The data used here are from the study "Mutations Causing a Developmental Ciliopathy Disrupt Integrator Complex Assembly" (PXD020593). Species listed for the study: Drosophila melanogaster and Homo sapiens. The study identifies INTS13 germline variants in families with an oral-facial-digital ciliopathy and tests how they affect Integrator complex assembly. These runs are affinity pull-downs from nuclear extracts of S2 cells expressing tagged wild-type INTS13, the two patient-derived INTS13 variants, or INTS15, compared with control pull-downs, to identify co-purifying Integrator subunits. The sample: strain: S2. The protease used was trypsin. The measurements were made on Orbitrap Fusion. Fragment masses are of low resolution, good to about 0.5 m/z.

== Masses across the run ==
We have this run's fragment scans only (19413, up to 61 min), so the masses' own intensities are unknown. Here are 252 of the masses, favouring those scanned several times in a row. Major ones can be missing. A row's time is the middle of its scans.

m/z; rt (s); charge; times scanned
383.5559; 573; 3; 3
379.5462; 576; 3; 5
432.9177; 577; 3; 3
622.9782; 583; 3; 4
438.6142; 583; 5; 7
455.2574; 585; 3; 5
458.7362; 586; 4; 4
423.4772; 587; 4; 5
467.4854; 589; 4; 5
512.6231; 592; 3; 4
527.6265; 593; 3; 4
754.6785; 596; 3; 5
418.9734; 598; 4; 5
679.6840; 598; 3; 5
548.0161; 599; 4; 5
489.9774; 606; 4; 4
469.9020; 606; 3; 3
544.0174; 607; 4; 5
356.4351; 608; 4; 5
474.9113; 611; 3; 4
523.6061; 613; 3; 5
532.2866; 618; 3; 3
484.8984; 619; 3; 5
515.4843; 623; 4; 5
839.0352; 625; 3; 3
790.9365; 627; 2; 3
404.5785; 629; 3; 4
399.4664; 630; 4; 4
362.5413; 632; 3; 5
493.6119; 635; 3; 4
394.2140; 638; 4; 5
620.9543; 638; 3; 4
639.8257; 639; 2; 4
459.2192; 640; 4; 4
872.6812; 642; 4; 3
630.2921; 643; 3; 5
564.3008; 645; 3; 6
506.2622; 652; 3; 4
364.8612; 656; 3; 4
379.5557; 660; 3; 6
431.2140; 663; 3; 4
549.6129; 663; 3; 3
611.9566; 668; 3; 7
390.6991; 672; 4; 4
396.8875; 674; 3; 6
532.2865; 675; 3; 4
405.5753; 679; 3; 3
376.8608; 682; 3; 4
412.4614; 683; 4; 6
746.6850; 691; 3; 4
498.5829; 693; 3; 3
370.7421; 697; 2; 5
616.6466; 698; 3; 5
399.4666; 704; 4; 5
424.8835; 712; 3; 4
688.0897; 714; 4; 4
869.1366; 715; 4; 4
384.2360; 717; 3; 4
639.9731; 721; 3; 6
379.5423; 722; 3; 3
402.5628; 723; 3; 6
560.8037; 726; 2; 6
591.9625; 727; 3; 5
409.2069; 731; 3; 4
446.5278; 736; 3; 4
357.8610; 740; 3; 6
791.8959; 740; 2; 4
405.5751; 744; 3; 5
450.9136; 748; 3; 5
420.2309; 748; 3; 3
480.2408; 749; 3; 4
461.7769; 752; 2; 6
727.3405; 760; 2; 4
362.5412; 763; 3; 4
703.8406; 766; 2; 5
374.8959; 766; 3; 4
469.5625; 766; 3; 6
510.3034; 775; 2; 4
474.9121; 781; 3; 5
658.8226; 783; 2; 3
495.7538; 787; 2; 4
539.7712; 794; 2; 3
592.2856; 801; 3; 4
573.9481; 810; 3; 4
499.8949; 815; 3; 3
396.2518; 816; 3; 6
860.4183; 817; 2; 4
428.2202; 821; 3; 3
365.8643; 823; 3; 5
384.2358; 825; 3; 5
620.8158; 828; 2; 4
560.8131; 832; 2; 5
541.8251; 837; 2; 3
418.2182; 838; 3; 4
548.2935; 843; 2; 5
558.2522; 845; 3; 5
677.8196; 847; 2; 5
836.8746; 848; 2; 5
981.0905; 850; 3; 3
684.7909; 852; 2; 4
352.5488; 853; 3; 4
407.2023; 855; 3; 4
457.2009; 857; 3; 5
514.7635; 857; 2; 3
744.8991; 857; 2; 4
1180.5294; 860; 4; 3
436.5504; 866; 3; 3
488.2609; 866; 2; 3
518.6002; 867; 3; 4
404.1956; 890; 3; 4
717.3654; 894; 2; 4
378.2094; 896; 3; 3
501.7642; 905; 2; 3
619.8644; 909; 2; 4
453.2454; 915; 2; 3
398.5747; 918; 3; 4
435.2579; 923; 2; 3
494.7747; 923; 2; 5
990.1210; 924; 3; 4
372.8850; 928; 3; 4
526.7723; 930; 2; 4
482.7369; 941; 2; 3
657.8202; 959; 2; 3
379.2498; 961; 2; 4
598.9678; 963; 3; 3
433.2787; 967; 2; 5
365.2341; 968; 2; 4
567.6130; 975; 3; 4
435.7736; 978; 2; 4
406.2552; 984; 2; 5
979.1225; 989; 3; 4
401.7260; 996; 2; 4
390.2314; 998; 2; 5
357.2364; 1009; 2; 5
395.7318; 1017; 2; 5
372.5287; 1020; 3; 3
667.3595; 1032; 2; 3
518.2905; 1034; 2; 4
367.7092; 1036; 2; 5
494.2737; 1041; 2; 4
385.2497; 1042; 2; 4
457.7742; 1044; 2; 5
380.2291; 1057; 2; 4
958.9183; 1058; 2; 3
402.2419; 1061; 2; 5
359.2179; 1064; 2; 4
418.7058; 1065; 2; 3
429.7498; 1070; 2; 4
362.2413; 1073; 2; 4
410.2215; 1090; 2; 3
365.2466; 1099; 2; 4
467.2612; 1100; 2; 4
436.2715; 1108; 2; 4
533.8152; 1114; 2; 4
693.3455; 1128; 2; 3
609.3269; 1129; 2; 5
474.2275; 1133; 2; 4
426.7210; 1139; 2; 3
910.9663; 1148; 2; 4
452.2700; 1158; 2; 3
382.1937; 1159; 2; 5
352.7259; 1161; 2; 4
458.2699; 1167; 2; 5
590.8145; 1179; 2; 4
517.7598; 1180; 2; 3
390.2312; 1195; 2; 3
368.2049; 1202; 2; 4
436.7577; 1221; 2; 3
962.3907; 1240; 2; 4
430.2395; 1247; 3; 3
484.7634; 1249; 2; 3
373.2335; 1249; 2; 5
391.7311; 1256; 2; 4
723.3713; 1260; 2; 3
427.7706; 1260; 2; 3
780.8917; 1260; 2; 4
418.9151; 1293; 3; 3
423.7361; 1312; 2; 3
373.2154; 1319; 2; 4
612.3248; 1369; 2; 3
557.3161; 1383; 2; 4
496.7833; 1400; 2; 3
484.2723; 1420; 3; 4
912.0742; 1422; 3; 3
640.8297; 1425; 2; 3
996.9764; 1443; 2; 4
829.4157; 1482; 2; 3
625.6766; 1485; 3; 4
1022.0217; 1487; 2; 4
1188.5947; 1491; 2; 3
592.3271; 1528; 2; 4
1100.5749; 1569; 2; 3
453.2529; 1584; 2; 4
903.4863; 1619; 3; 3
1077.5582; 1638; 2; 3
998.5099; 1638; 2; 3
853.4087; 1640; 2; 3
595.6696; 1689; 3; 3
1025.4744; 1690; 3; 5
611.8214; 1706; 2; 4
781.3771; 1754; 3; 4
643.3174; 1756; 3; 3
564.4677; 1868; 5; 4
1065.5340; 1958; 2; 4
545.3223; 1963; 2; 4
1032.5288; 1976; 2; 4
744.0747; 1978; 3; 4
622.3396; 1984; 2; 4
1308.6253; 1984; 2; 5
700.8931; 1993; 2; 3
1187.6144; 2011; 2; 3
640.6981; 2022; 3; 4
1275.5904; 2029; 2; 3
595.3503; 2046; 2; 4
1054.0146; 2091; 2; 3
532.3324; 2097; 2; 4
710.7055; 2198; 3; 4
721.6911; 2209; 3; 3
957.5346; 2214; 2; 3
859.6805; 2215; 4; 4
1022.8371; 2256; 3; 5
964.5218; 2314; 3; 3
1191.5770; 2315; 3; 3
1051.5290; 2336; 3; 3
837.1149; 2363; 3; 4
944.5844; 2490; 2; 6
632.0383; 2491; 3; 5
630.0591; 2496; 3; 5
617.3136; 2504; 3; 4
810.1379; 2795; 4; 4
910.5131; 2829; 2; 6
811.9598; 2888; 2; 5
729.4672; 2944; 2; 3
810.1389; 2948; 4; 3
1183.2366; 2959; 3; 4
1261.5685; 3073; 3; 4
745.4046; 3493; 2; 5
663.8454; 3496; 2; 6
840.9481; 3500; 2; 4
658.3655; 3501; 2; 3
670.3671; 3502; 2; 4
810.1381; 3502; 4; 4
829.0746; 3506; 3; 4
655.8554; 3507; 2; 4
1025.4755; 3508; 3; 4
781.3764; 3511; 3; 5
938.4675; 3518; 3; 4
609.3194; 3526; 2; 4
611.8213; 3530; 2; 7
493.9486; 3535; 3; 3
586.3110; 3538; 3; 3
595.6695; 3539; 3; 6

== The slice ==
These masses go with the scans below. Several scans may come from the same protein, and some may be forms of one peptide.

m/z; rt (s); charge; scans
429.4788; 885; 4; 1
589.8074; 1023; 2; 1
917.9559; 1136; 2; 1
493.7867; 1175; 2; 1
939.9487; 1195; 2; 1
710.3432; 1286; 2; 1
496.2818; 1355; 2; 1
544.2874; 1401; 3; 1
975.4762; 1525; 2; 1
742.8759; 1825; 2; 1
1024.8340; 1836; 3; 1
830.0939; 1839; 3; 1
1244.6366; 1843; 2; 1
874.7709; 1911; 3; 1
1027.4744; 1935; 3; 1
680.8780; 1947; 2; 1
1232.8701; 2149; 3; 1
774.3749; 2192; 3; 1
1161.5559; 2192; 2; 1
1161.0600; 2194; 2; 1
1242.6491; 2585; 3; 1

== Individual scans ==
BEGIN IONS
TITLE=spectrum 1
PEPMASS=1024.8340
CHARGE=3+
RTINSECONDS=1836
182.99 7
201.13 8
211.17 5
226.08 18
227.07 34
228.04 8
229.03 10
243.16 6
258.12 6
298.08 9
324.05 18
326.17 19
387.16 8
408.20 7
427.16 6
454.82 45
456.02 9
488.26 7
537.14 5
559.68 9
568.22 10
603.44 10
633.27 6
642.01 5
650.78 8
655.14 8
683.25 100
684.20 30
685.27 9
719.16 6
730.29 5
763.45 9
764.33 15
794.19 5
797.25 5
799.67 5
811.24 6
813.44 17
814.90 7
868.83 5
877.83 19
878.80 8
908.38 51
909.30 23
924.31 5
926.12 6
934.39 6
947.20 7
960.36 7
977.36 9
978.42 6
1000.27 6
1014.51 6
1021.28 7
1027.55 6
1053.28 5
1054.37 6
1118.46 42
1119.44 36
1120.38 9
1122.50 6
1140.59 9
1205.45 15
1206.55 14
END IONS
What each peak is: 683.25 = y6, 908.38 = y8 +PQ, 454.82 = y8^2, 1118.46 = y10 +PL, 559.68 = y10^2, 1205.45 = y11 +S, 603.44 = y11^2, 324.05 = b2 +WH, 211.17 = b3^2 +P, 924.31 = b7, 1053.28 = b8 +E, 650.78 = b10^2 +SC(+57.02), 813.44 = b13^2 +PEV, 934.39 = b15^2 +EL, 258.12 = y2-H2O, 568.22 = y5-H2O, 794.19 = b6-NH3, 868.83 = b14-H2O^2, 877.83 = b14^2 or y16-H2O^2, 684.20 = y6 iso1, 909.30 = y8 iso1, 1119.44 = y10 iso1, 1206.55 = y11 iso1
Top candidate: WHPQFDLESC(+57.02)PEVELSPLPQPPNVEK
How sure: very high
Protein: Double parked, isoform A (dup, Q7JVY2)

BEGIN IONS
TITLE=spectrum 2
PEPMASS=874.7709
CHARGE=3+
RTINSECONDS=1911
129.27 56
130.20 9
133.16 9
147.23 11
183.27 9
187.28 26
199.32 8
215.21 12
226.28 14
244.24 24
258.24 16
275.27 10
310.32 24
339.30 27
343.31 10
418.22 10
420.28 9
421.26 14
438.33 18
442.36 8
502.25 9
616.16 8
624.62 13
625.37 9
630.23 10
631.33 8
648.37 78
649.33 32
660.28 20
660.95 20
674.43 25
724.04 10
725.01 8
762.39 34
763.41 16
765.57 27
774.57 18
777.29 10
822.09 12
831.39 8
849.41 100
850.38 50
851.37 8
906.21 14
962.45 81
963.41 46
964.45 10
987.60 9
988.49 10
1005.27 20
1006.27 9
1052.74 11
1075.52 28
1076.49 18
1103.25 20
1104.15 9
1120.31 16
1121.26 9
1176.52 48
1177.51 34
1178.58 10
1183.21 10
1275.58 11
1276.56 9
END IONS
What each peak is: 147.23 = y1 +K, 310.32 = y2 +Y, 438.33 = y3 +Q, 648.37 = y5 +PL, 762.39 = y6 +N, 849.41 = y7 +S, 962.45 = y8 +I, 1075.52 = y9 +I, 1176.52 = y10 +T, 1275.58 = y11 +V, 1052.74 = y18^2, 1103.25 = y19^2 +T, 1183.21 = y20^2 +C(+57.02), 258.24 = b3 +AGE, 418.22 = b4 +C(+57.02), 777.29 = b7 +TEE, 906.21 = b8 +E, 1005.27 = b9 +V, 1120.31 = b10 +D, 624.62 = b11^2 +K, 674.43 = b12^2 +V, 724.04 = b13^2 +V, 774.57 = b14^2 +T, 420.28 = y3-H2O, 421.26 = y3-NH3, 765.57 = b14-H2O^2, 822.09 = b15-H2O^2, 129.27 = b2 or y1-H2O, 630.23 = b6-H2O or y5-H2O, 831.39 = y7-H2O or b15^2, 649.33 = y5 iso1, 763.41 = y6 iso1, 850.38 = y7 iso1, 963.41 = y8 iso1, 1006.27 = b9 iso1, 1076.49 = y9 iso1, 1121.26 = b10 iso1, 1177.51 = y10 iso1, 1276.56 = y11 iso1
Top candidate: AGEC(+57.02)TEEEVDKVVTIISNPLQYK
How sure: very high
Protein: Small ribosomal subunit protein uS13 (RpS18, P41094)

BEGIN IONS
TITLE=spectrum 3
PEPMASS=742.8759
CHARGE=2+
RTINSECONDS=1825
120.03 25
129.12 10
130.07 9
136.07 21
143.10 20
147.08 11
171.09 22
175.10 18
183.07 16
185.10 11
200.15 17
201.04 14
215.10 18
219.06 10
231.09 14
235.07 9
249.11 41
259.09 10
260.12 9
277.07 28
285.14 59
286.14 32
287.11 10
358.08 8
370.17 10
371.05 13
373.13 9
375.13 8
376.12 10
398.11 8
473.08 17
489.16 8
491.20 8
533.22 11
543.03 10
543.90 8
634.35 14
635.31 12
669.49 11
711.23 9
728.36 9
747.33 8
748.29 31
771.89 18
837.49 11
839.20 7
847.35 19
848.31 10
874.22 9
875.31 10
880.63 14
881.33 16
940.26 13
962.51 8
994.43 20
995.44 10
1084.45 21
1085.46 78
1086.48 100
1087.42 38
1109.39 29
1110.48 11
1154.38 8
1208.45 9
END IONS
What each peak is: 147.08 = y1 +K, 260.12 = y2 +I, 373.13 = y3 +L, 533.22 = y4 +C(+57.02), 634.35 = y5 +T, 748.29 = y6 +N, 375.13 = y6^2, 847.35 = y7 +V, 994.43 = y8 +F, 1109.39 = y9 +D, 277.07 = b2 +EF, 376.12 = b3 +V, 491.20 = b4 +D, 259.09 = b2-H2O, 358.08 = b3-H2O, 473.08 = b4-H2O, 249.11 = a2, 1208.45 = y10 or b10-NH3, 120.03 = F immonium, 848.31 = y7 iso1, 995.44 = y8 iso1, 1110.48 = y9 iso1
Top candidate: EFVDFVNTC(+57.02)LIK
How sure: very high
Protein: mitogen-activated protein kinase kinase (Mkk4, Q7KPK6)

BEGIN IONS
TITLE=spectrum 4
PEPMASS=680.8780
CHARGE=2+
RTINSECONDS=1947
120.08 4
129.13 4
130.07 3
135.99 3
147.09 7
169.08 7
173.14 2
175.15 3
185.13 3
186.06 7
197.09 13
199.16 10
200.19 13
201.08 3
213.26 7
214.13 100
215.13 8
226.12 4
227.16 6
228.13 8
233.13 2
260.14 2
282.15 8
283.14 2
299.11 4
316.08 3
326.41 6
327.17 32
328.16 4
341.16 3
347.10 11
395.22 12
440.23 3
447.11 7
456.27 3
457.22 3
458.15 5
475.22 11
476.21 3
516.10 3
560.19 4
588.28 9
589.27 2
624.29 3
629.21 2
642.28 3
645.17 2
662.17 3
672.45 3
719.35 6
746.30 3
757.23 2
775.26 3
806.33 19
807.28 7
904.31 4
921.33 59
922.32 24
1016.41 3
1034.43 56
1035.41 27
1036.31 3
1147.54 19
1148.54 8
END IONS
What each peak is: 147.09 = y1 +K, 260.14 = y2 +I, 347.10 = y3 +S, 475.22 = y4 +Q, 588.28 = y5 +I, 719.35 = y6 +M, 806.33 = y7 +S, 921.33 = y8 +D, 1034.43 = y9 +I, 1147.54 = y10 +I, 214.13 = b2 +VN, 327.17 = b3 +I, 440.23 = b4 +I, 642.28 = b6 +DS, 457.22 = y4-H2O, 458.15 = y4-NH3, 904.31 = y8-NH3, 1016.41 = y9-H2O, 197.09 = b2-NH3, 624.29 = b6-H2O, 186.06 = a2, 299.11 = a3, 476.21 = y4 iso1, 589.27 = y5 iso1, 807.28 = y7 iso1, 922.32 = y8 iso1, 1035.41 = y9 iso1, 1148.54 = y10 iso1
Top candidate: VNIIDSMIQSIK
How sure: very high
Protein: Nipped-B protein (Nipped-B, Q7PLI2)

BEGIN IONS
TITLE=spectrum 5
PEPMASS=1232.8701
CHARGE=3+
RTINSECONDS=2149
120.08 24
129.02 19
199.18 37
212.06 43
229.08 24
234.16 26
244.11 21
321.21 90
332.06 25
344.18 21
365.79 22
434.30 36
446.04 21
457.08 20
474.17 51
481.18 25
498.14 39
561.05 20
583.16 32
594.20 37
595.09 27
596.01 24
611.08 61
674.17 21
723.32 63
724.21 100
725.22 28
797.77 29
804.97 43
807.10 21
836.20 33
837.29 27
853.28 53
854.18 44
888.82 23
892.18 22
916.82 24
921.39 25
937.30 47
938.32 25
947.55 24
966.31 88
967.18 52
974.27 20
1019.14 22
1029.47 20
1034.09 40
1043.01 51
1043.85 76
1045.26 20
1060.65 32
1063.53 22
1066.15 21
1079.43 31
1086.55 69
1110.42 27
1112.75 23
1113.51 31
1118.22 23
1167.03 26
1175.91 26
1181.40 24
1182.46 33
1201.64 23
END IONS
What each peak is: 234.16 = y2 +SK, 321.21 = y3 +S, 434.30 = y4 +I, 594.20 = y5 +C(+57.02), 723.32 = y6 +E, 836.20 = y7 +I, 1181.40 = y10 +DET, 1043.01 = y18^2, 1086.55 = y19^2 +S, 498.14 = b4, 611.08 = b5 +I, 724.21 = b6 +I, 853.28 = b7 +E, 966.31 = b8 +I, 1079.43 = b9 +L, 807.10 = b14^2, 1043.85 = b18^2, 129.02 = y1-H2O, 937.30 = y8 or y16^2, 120.08 = F immonium, 725.22 = b6 iso1, 967.18 = b8 iso1
Top candidate: NMDHIIEILDDSESPNFDSEDVDETIEC(+57.02)ISSK
How sure: very high
Protein: Nipped-B protein (Nipped-B, Q7PLI2)

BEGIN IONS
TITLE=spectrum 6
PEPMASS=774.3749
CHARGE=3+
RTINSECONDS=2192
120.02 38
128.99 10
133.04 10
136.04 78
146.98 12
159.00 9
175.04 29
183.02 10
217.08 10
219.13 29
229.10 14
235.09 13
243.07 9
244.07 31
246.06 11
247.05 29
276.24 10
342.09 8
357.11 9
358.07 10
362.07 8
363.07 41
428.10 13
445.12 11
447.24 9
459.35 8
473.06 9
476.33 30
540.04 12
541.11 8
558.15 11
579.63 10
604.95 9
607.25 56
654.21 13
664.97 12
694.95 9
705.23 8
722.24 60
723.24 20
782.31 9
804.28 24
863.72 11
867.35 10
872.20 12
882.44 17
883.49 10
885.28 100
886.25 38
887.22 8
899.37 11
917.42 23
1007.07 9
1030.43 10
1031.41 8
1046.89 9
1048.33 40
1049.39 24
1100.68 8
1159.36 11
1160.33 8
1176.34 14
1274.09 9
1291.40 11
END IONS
What each peak is: 175.04 = y1 +R, 363.07 = y3 +ST, 476.33 = y4 +L, 607.25 = y5 +M, 722.24 = y6 +D, 885.28 = y7 +Y, 1048.33 = y8 +Y, 1176.34 = y9 +Q, 1291.40 = y10 +D, 247.05 = b2 +FV, 447.24 = b4 +LS, 804.28 = b7 +NQD, 917.42 = b8 +L, 1030.43 = b9 +I, 705.23 = y6-NH3, 867.35 = y7-H2O, 229.10 = b2-H2O, 342.09 = b3-H2O, 899.37 = b8-H2O, 219.13 = a2, 120.02 = F immonium, 136.04 = Y immonium, 723.24 = y6 iso1, 886.25 = y7 iso1, 1031.41 = b9 iso1, 1049.39 = y8 iso1
Top candidate: FVLSNQDLIDQYYDMLSTR
How sure: very high
Protein: Nipped-B protein (Nipped-B, Q7PLI2)

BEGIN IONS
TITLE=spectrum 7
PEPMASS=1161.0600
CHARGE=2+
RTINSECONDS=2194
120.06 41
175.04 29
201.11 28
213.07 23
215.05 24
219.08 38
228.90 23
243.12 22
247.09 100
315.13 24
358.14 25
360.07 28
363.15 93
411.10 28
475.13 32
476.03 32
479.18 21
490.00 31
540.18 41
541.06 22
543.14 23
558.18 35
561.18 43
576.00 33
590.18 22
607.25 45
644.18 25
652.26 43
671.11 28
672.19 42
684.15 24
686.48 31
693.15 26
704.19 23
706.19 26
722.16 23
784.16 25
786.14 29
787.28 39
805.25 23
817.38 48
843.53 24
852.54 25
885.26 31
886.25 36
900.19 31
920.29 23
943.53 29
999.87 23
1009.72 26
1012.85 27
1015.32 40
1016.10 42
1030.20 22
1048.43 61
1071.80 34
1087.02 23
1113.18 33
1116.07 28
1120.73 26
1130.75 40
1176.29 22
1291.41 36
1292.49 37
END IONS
The same neutral mass as scan 6, at another charge and at about the same time. The peaks in common include scan 6's b2, y1, y3, y5, y6, y7, y8 and y10.
What each peak is: 175.04 = y1 +R, 363.15 = y3 +ST, 607.25 = y5 +ML, 722.16 = y6 +D, 885.26 = y7 +Y, 1048.43 = y8 +Y, 1291.41 = y10 +DQ, 247.09 = b2 +FV, 360.07 = b3 +L, 561.18 = b5 +SN, 590.18 = y5-NH3, 704.19 = y6-H2O, 543.14 = b5-H2O, 672.19 = b6-NH3, 787.28 = b7-NH3, 219.08 = a2, 1292.49 = y10 iso1
Top candidate: FVLSNQDLIDQYYDMLSTR
How sure: very high
Protein: Nipped-B protein (Nipped-B, Q7PLI2)

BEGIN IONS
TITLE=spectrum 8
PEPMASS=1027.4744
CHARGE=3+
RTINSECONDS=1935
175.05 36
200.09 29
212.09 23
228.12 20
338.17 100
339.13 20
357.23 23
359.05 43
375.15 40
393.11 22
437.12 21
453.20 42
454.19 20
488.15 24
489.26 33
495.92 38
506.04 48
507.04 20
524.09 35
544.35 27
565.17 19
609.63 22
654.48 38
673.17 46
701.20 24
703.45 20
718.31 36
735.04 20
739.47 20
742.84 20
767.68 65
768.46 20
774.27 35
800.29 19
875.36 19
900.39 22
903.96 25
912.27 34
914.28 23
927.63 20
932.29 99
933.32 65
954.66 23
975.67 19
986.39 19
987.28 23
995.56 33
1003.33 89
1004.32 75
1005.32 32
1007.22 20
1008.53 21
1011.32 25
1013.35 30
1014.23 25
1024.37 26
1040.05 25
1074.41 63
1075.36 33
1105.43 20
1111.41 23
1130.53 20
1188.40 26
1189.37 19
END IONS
What each peak is: 175.05 = y1 +R, 338.17 = y2 +Y, 453.20 = y3 +D, 673.17 = y5 +GY, 774.27 = y6 +T, 932.29 = y8 +GT, 1003.33 = y9 +A, 1074.41 = y10 +A, 1188.40 = y11 +N, 524.09 = b5, 1105.43 = b11, 767.68 = b15^2, 359.05 = b4-H2O, 987.28 = b10-NH3, 875.36 = y7 or a9, 986.39 = b10-H2O or y9-NH3, 933.32 = y8 iso1, 1075.36 = y10 iso1, 1189.37 = y11 iso1
Top candidate: MASSFPNPATTMAQVVATSNAAGTTGYDYR
How sure: high
Protein: High mobility group protein DSP1 (Dsp1, Q24537)

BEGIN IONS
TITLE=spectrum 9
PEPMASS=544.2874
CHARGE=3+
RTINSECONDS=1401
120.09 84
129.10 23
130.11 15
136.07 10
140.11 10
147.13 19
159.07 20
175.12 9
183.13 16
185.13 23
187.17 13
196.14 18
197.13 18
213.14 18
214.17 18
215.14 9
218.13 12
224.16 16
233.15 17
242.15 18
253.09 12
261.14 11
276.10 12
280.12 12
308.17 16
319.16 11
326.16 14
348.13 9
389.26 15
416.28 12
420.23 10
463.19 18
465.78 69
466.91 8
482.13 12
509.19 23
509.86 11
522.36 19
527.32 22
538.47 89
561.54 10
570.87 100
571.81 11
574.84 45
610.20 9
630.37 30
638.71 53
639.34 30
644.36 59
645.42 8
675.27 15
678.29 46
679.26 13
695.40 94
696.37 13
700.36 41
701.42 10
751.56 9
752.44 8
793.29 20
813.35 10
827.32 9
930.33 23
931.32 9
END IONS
What each peak is: 147.13 = y1 +K, 218.13 = y2 +A, 319.16 = y3 +T, 482.13 = y4 +Y, 678.29 = y6 +PV, 793.29 = y7 +D, 930.33 = y8 +H, 465.78 = y8^2, 522.36 = y9^2 +L, 570.87 = y10^2 +P, 644.36 = y11^2 +F, 751.56 = y13^2 +TI, 129.10 = y1-H2O, 326.16 = b3-H2O, 538.47 = precursor-H2O^3, 120.09 = F immonium, 136.07 = Y immonium, 679.26 = y6 iso1, 931.32 = y8 iso1
Top candidate: ETIFPLHDPVYTAK
How sure: very high
Protein: Nipped-B protein (Nipped-B, Q7PLI2)

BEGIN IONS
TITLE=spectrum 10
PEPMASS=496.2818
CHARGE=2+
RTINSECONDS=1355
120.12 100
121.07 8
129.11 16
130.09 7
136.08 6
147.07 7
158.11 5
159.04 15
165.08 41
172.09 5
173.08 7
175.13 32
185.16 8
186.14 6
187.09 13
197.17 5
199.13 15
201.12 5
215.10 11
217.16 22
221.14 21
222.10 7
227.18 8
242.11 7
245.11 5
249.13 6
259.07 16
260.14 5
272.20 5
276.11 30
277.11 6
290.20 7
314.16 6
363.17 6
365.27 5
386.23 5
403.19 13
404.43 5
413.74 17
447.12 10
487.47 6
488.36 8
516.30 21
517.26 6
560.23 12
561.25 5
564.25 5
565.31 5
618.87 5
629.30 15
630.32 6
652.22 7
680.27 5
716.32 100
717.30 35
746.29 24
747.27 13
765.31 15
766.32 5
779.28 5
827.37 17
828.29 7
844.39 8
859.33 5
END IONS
What each peak is: 175.13 = y1 +R, 290.20 = y2 +D, 403.19 = y3 +L, 516.30 = y4 +L, 629.30 = y5 +L, 716.32 = y6 +S, 844.39 = y7 +Q, 276.11 = b2 +FQ, 363.17 = b3 +S, 158.11 = y1-NH3, 272.20 = y2-H2O, 386.23 = y3-NH3, 827.37 = y7-NH3, 413.74 = y7-H2O^2, 259.07 = b2-NH3, 517.26 = y4 iso1, 630.32 = y5 iso1, 717.30 = y6 iso1, 828.29 = y7-NH3 iso1
Top candidate: FQSLLLDR
How sure: very high
Protein: Double parked, isoform A (dup, Q7JVY2)

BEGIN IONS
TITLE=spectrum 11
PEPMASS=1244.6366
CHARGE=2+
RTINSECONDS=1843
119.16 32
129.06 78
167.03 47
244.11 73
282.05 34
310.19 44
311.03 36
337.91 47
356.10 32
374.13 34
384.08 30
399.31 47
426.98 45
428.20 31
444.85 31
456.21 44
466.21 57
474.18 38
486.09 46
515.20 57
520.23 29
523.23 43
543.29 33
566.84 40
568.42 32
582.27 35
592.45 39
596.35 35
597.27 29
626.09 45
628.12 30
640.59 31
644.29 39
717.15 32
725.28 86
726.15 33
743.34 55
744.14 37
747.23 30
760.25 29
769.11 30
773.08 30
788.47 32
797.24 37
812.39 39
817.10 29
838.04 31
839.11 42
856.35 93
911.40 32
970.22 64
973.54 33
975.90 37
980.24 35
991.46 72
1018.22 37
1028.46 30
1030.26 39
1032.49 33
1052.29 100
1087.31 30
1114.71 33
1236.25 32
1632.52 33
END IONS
What each peak is: 310.19 = y2 +YK, 466.21 = y4 +GV, 725.28 = y6 +C(+57.02)V, 812.39 = y7 +S, 788.47 = y14^2, 817.10 = y15^2 +G, 973.54 = y18^2 +TVI, 244.11 = b2 +DK, 486.09 = b4 +EL, 543.29 = b5 +G, 644.29 = b6 +T, 743.34 = b7 +V, 856.35 = b8 +I, 129.06 = y1-H2O, 356.10 = b3-NH3, 515.20 = a5, 726.15 = y6 iso1
Top candidate: DKELGTVIGIDLGTTYSC(+57.02)VGVYK
How sure: very high
Protein: Endoplasmic reticulum chaperone BiP (Hsc70-3, P29844)

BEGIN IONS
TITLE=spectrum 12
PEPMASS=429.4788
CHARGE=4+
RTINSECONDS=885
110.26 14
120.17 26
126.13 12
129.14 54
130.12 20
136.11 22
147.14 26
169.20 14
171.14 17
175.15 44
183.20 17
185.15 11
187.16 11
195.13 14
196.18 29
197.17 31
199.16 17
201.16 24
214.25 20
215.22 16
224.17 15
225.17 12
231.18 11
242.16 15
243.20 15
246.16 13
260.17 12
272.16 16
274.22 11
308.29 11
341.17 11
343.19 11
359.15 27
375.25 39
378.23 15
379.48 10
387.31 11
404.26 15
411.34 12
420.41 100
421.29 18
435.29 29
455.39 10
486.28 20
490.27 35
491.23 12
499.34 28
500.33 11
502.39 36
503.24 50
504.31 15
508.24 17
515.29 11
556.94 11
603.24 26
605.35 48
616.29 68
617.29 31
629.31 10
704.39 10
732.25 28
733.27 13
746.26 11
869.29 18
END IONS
What each peak is: 175.15 = y1 +R, 272.16 = y2 +P, 359.15 = y3 +S, 490.27 = y4 +M, 732.25 = y6 +EL, 869.29 = y7 +H, 435.29 = y7^2, 499.34 = y8^2 +K, 605.35 = y10^2 +PD, 704.39 = y12^2 +PT, 502.39 = y13^3 +P, 308.29 = b3 +IPP, 341.17 = y3-H2O, 556.94 = y9^2 or b10^2, 603.24 = y5 or b6, 491.23 = y4 iso1, 733.27 = y6 iso1
Top candidate: IPPPTPDKHELMSPR
How sure: very high
Protein: Double parked, isoform A (dup, Q7JVY2)

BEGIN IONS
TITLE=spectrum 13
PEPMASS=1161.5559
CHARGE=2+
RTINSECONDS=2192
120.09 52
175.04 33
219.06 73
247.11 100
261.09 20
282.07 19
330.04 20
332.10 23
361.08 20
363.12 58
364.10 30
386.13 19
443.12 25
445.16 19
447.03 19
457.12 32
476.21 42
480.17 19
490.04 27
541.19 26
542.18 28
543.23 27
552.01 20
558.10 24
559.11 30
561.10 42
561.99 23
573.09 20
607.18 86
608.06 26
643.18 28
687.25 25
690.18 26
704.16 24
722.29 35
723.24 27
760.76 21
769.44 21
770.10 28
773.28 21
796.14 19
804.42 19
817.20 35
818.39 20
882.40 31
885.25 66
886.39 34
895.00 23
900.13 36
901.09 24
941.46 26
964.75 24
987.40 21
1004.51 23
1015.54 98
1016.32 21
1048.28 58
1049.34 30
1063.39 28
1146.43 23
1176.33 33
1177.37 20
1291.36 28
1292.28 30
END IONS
What each peak is: 175.04 = y1 +R, 363.12 = y3 +ST, 476.21 = y4 +L, 607.18 = y5 +M, 722.29 = y6 +D, 885.25 = y7 +Y, 1048.28 = y8 +Y, 1176.33 = y9 +Q, 1291.36 = y10 +D, 817.20 = y13^2 +DLI, 247.11 = b2 +FV, 447.03 = b4 +LS, 561.10 = b5 +N, 804.42 = b7 +QD, 704.16 = y6-H2O, 219.06 = a2, 332.10 = a3, 608.06 = y5 iso1, 886.39 = y7 iso1, 1049.34 = y8 iso1, 1177.37 = y9 iso1
Top candidate: FVLSNQDLIDQYYDMLSTR at M+1
How sure: low
Other candidates: FVLSNQDLIDQ(+0.98)YYDMLSTR [very low]; FVLSN(+0.98)QDLIDQYYDMLSTR [very low]; FVLSNQ(+0.98)DLIDQYYDMLSTR [very low]
Protein: Nipped-B protein (Nipped-B, Q7PLI2)

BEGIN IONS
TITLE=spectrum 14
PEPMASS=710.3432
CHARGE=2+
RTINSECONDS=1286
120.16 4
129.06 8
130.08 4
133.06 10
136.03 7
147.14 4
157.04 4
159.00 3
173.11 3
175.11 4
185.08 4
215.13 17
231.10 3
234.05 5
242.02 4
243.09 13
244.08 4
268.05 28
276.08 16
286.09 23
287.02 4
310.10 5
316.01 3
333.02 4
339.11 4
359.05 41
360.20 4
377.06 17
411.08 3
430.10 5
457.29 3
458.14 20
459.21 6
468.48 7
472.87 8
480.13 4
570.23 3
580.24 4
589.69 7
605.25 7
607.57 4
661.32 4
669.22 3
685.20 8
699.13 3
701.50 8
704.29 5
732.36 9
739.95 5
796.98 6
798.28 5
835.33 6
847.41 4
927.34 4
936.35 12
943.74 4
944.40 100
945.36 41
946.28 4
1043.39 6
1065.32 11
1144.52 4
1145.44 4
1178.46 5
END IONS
What each peak is: 147.14 = y1 +K, 661.32 = y6, 732.36 = y7 +A, 847.41 = y8 +D, 944.40 = y9 +P, 472.87 = y9^2, 1043.39 = y10 +V, 1144.52 = y11 +T, 276.08 = b2 +DC(+57.02), 377.06 = b3 +T, 129.06 = y1-H2O, 243.09 = y2-NH3, 927.34 = y9-NH3, 359.05 = b3-H2O, 458.14 = b4-H2O, 360.20 = b3-H2O iso1, 459.21 = b4-H2O iso1, 945.36 = y9 iso1, 1145.44 = y11 iso1
Top candidate: DC(+57.02)TVPDASSNLLK
How sure: very high
Protein: Double parked, isoform A (dup, Q7JVY2)

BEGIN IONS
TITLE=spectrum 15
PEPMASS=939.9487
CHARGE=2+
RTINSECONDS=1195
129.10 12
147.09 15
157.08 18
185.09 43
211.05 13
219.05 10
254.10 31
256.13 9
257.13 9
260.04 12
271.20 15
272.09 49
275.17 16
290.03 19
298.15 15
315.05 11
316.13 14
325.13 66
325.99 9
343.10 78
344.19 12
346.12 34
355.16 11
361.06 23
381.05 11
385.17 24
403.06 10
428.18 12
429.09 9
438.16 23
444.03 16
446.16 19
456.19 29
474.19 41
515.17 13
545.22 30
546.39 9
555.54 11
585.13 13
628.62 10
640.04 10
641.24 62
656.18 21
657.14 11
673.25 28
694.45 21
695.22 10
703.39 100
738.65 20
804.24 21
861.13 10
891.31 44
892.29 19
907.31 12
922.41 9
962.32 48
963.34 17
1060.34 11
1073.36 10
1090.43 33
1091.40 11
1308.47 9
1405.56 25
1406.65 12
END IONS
What each peak is: 147.09 = y1 +K, 275.17 = y2 +Q, 346.12 = y3 +A, 545.22 = y5 +AQ, 673.25 = y6 +Q, 804.24 = y7 +M, 891.31 = y8 +S, 962.32 = y9 +A, 1090.43 = y10 +Q, 1308.47 = y12 +SM, 703.39 = y13^2 +P, 185.09 = b2 +IA, 316.13 = b3 +M, 403.06 = b4 +S, 656.18 = y6-NH3, 298.15 = b3-H2O, 385.17 = b4-H2O, 157.08 = a2, 446.16 = a5, 456.19 = b5-H2O or y4-H2O, 474.19 = y4 or b5, 1405.56 = y13 or b14, 546.39 = y5 iso1, 657.14 = y6-NH3 iso1, 892.29 = y8 iso1, 963.34 = y9 iso1, 1091.40 = y10 iso1
Top candidate: IAMSAPSMQASMQAQAQK
How sure: very high
Protein: High mobility group protein DSP1 (Dsp1, Q24537)

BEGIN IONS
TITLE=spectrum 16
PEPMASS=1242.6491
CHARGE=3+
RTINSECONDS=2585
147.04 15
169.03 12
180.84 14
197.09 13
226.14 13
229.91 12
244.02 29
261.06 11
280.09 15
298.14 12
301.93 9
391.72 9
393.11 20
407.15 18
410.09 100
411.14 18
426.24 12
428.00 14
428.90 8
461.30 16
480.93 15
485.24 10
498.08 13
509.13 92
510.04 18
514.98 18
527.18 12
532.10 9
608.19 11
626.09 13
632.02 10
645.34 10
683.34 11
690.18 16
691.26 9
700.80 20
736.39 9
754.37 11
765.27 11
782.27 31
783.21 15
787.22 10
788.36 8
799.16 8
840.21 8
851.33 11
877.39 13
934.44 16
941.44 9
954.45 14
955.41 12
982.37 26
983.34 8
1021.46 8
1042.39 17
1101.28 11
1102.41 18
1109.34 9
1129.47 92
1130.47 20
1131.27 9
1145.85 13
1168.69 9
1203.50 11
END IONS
What each peak is: 147.04 = y1 +K, 261.06 = y2 +N, 461.30 = y4 +SL, 532.10 = y5 +A, 690.18 = y7 +SA, 700.80 = y14^2, 229.91 = b2 +DN, 428.00 = b4 +PT, 527.18 = b5 +V, 1109.34 = b11, 1042.39 = b21^2, 244.02 = y2-NH3, 509.13 = b5-H2O, 1021.46 = b10-NH3, 410.09 = b4-H2O or y8^2, 510.04 = b5-H2O iso1, 691.26 = y7 iso1
Top candidate: DNPTVPVTTLAGLTSTSDLLSELPVADSLQSAASLNK
How sure: high
Protein: Nipped-B protein (Nipped-B, Q7PLI2)

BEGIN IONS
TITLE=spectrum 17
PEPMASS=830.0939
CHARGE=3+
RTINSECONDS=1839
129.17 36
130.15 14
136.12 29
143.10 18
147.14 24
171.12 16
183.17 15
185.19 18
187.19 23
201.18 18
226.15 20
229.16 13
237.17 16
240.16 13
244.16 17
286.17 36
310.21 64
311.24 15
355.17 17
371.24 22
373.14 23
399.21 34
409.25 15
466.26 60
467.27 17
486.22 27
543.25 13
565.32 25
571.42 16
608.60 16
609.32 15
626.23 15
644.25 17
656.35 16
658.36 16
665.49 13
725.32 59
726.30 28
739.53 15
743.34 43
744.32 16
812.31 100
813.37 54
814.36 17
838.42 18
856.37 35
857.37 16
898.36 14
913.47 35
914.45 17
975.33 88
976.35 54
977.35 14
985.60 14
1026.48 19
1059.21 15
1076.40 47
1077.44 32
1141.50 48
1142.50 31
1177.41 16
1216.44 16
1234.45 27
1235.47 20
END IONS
The same neutral mass as scan 11, in a different charge state and at about the same time. Recurring here: that scan's b5, b6, b7, b8, y2, y4, y6 and y7.
What each peak is: 147.14 = y1 +K, 310.21 = y2 +Y, 409.25 = y3 +V, 466.26 = y4 +G, 565.32 = y5 +V, 725.32 = y6 +C(+57.02), 812.31 = y7 +S, 975.33 = y8 +Y, 1076.40 = y9 +T, 1177.41 = y10 +T, 1234.45 = y11 +G, 244.16 = b2 +DK, 373.14 = b3 +E, 187.19 = b3^2, 486.22 = b4 +L, 543.25 = b5 +G, 644.25 = b6 +T, 743.34 = b7 +V, 856.37 = b8 +I, 913.47 = b9 +G, 1026.48 = b10 +I, 1141.50 = b11 +D, 571.42 = b11^2, 656.35 = b13^2 +LG, 226.15 = b2-H2O, 355.17 = b3-H2O, 626.23 = b6-H2O, 838.42 = b8-H2O, 136.12 = Y immonium, 467.27 = y4 iso1, 744.32 = b7 iso1, 813.37 = y7 iso1, 857.37 = b8 iso1, 914.45 = b9 iso1, 976.35 = y8 iso1, 1077.44 = y9 iso1, 1142.50 = b11 iso1, 1235.47 = y11 iso1
Top candidate: DKELGTVIGIDLGTTYSC(+57.02)VGVYK
How sure: very high
Protein: Endoplasmic reticulum chaperone BiP (Hsc70-3, P29844)

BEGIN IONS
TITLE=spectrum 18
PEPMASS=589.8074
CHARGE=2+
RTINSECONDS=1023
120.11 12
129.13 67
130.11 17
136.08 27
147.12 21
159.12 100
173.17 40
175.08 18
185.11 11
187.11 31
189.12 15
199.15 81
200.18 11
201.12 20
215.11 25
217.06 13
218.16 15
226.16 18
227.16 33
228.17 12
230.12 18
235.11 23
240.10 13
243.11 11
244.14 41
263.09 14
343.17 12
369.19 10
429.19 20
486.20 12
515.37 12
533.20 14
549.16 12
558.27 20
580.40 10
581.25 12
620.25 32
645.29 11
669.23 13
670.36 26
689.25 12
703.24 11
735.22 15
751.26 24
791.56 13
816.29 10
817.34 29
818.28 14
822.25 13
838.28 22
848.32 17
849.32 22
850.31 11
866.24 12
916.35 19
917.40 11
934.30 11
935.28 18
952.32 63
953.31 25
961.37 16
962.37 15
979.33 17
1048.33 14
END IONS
What each peak is: 147.12 = y1 +K, 218.16 = y2 +A, 533.20 = y5 +TDV, 620.25 = y6 +S, 751.26 = y7 +M, 838.28 = y8 +S, 952.32 = y9 +N, 227.16 = b2 +LL, 961.37 = b9, 129.13 = y1-H2O, 199.15 = a2, 953.31 = y9 iso1
Top candidate: LLNSMSTDVAK
How sure: very high
Protein: Nipped-B protein (Nipped-B, Q7PLI2)

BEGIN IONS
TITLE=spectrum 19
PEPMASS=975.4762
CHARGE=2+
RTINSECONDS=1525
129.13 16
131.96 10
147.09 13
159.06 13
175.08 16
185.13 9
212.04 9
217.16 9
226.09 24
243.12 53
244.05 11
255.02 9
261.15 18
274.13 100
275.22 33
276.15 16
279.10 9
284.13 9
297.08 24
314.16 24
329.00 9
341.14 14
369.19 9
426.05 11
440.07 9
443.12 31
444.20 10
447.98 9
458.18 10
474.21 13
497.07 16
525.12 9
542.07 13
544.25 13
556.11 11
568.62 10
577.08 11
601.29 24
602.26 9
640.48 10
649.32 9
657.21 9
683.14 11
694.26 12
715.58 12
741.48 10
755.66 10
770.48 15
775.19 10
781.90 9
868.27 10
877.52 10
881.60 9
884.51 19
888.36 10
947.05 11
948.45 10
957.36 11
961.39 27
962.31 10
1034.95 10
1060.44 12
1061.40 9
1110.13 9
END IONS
What each peak is: 147.09 = y1 +K, 261.15 = y2 +N, 544.25 = y5 +ALV, 601.29 = y6 +G, 961.39 = y9 +SC(+57.02)L, 1060.44 = y10 +V, 243.12 = b2 +NQ, 314.16 = b3 +A, 443.12 = b4 +E, 542.07 = b5 +V, 129.13 = y1-H2O, 226.09 = b2-NH3, 297.08 = b3-NH3, 426.05 = b4-NH3, 525.12 = b5-NH3, 444.20 = b4 iso1, 602.26 = y6 iso1, 962.31 = y9 iso1, 1061.40 = y10 iso1
Top candidate: NQAEVTSC(+57.02)VSC(+57.02)LGALVNK
How sure: very high
Protein: Nipped-B protein (Nipped-B, Q7PLI2)

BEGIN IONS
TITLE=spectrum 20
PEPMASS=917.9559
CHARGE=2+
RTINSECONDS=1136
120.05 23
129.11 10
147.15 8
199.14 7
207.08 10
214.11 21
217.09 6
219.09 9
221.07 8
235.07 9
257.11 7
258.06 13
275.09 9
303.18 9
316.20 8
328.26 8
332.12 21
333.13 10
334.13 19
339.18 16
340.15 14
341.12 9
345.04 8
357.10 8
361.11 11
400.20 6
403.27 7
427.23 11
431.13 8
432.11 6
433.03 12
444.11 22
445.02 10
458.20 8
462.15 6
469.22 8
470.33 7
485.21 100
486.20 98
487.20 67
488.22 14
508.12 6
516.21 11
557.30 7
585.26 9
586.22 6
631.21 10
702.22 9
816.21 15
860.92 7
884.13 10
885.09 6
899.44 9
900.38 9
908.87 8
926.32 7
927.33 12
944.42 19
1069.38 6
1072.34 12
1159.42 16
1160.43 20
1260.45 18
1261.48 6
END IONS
What each peak is: 303.18 = y2 +QR, 516.21 = y4 +NV, 631.21 = y5 +D, 702.22 = y6 +A, 816.21 = y7 +N, 944.42 = y8 +Q, 1072.34 = y9 +Q, 1159.42 = y10 +S, 1260.45 = y11 +T, 214.11 = b2 +VN, 361.11 = b3 +F, 462.15 = b4 +T, 926.32 = y8-H2O, 927.33 = y8-NH3, 444.11 = b4-H2O, 557.30 = b5-H2O, 908.87 = precursor-H2O^2, 120.05 = F immonium, 1261.48 = y11 iso1
Top candidate: VNFTITSQQNADNVQR
How sure: very high
Protein: Double parked, isoform A (dup, Q7JVY2)

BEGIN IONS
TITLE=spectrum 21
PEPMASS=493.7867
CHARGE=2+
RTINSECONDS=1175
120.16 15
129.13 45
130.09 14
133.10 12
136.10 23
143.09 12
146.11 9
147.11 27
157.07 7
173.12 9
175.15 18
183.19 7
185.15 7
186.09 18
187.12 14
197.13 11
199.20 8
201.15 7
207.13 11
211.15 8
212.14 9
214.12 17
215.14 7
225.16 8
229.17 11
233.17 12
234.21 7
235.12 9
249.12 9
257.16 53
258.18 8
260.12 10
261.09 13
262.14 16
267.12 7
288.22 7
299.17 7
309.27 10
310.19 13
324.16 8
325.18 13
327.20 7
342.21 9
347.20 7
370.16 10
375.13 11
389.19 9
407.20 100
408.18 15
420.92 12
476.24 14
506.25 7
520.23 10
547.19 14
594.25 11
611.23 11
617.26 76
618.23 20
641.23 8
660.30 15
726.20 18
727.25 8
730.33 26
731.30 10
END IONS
What each peak is: 147.11 = y1 +K, 310.19 = y2 +Y, 407.20 = y3 +P, 520.23 = y4 +L, 617.26 = y5 +P, 309.27 = y5^2, 730.33 = y6 +L, 257.16 = b3 +AGQ, 370.16 = b4 +L, 389.19 = y3-H2O, 229.17 = a3, 129.13 = b2 or y1-H2O, 136.10 = Y immonium, 408.18 = y3 iso1, 618.23 = y5 iso1, 731.30 = y6 iso1
Top candidate: AGQLPLPYK
How sure: very high
Protein: Double parked, isoform A (dup, Q7JVY2)

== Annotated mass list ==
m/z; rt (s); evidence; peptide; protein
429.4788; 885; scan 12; IPPPTPDKHELMSPR; dup
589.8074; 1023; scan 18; LLNSMSTDVAK; Nipped-B
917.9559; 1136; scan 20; VNFTITSQQNADNVQR; dup
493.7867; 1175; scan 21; AGQLPLPYK; dup
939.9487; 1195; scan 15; IAMSAPSMQASMQAQAQK; Dsp1
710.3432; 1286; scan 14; DC(+57.02)TVPDASSNLLK; dup
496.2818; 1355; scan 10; FQSLLLDR; dup
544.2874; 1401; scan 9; ETIFPLHDPVYTAK; Nipped-B
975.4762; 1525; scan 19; NQAEVTSC(+57.02)VSC(+57.02)LGALVNK; Nipped-B
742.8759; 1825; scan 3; EFVDFVNTC(+57.02)LIK; Mkk4
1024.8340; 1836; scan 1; WHPQFDLESC(+57.02)PEVELSPLPQPPNVEK; dup
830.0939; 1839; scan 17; DKELGTVIGIDLGTTYSC(+57.02)VGVYK; Hsc70-3
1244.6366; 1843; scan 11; DKELGTVIGIDLGTTYSC(+57.02)VGVYK; Hsc70-3
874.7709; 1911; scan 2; AGEC(+57.02)TEEEVDKVVTIISNPLQYK; RpS18
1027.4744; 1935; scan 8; MASSFPNPATTMAQVVATSNAAGTTGYDYR; Dsp1
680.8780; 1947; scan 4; VNIIDSMIQSIK; Nipped-B
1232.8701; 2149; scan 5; NMDHIIEILDDSESPNFDSEDVDETIEC(+57.02)ISSK; Nipped-B
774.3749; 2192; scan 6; FVLSNQDLIDQYYDMLSTR; Nipped-B
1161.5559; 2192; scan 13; FVLSNQDLIDQYYDMLSTR at M+1 (modification uncertain); Nipped-B
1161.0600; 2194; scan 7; FVLSNQDLIDQYYDMLSTR; Nipped-B
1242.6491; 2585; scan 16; DNPTVPVTTLAGLTSTSDLLSELPVADSLQSAASLNK; Nipped-B

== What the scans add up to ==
- Scans 1, 10, 12, 14, 20 and 21: 6 peptides of Double parked, isoform A (dup, Q7JVY2). These scans cover residues 139-154, 260-274, 313-321, 450-457, 482-507 and 602-614 of its 743 residues.
- Scans 4, 5, 6, 7, 9, 13, 16, 18 and 19: 7 peptides of Nipped-B protein (Nipped-B, Q7PLI2). These scans cover residues 5-41, 504-546, 638-651, 930-941, 1195-1213 and 1445-1462 of its 2077 residues.
- Scans 8 and 15: 2 peptides of High mobility group protein DSP1 (Dsp1, Q24537). These scans cover residues 66-95 and 344-361 of its 393 residues.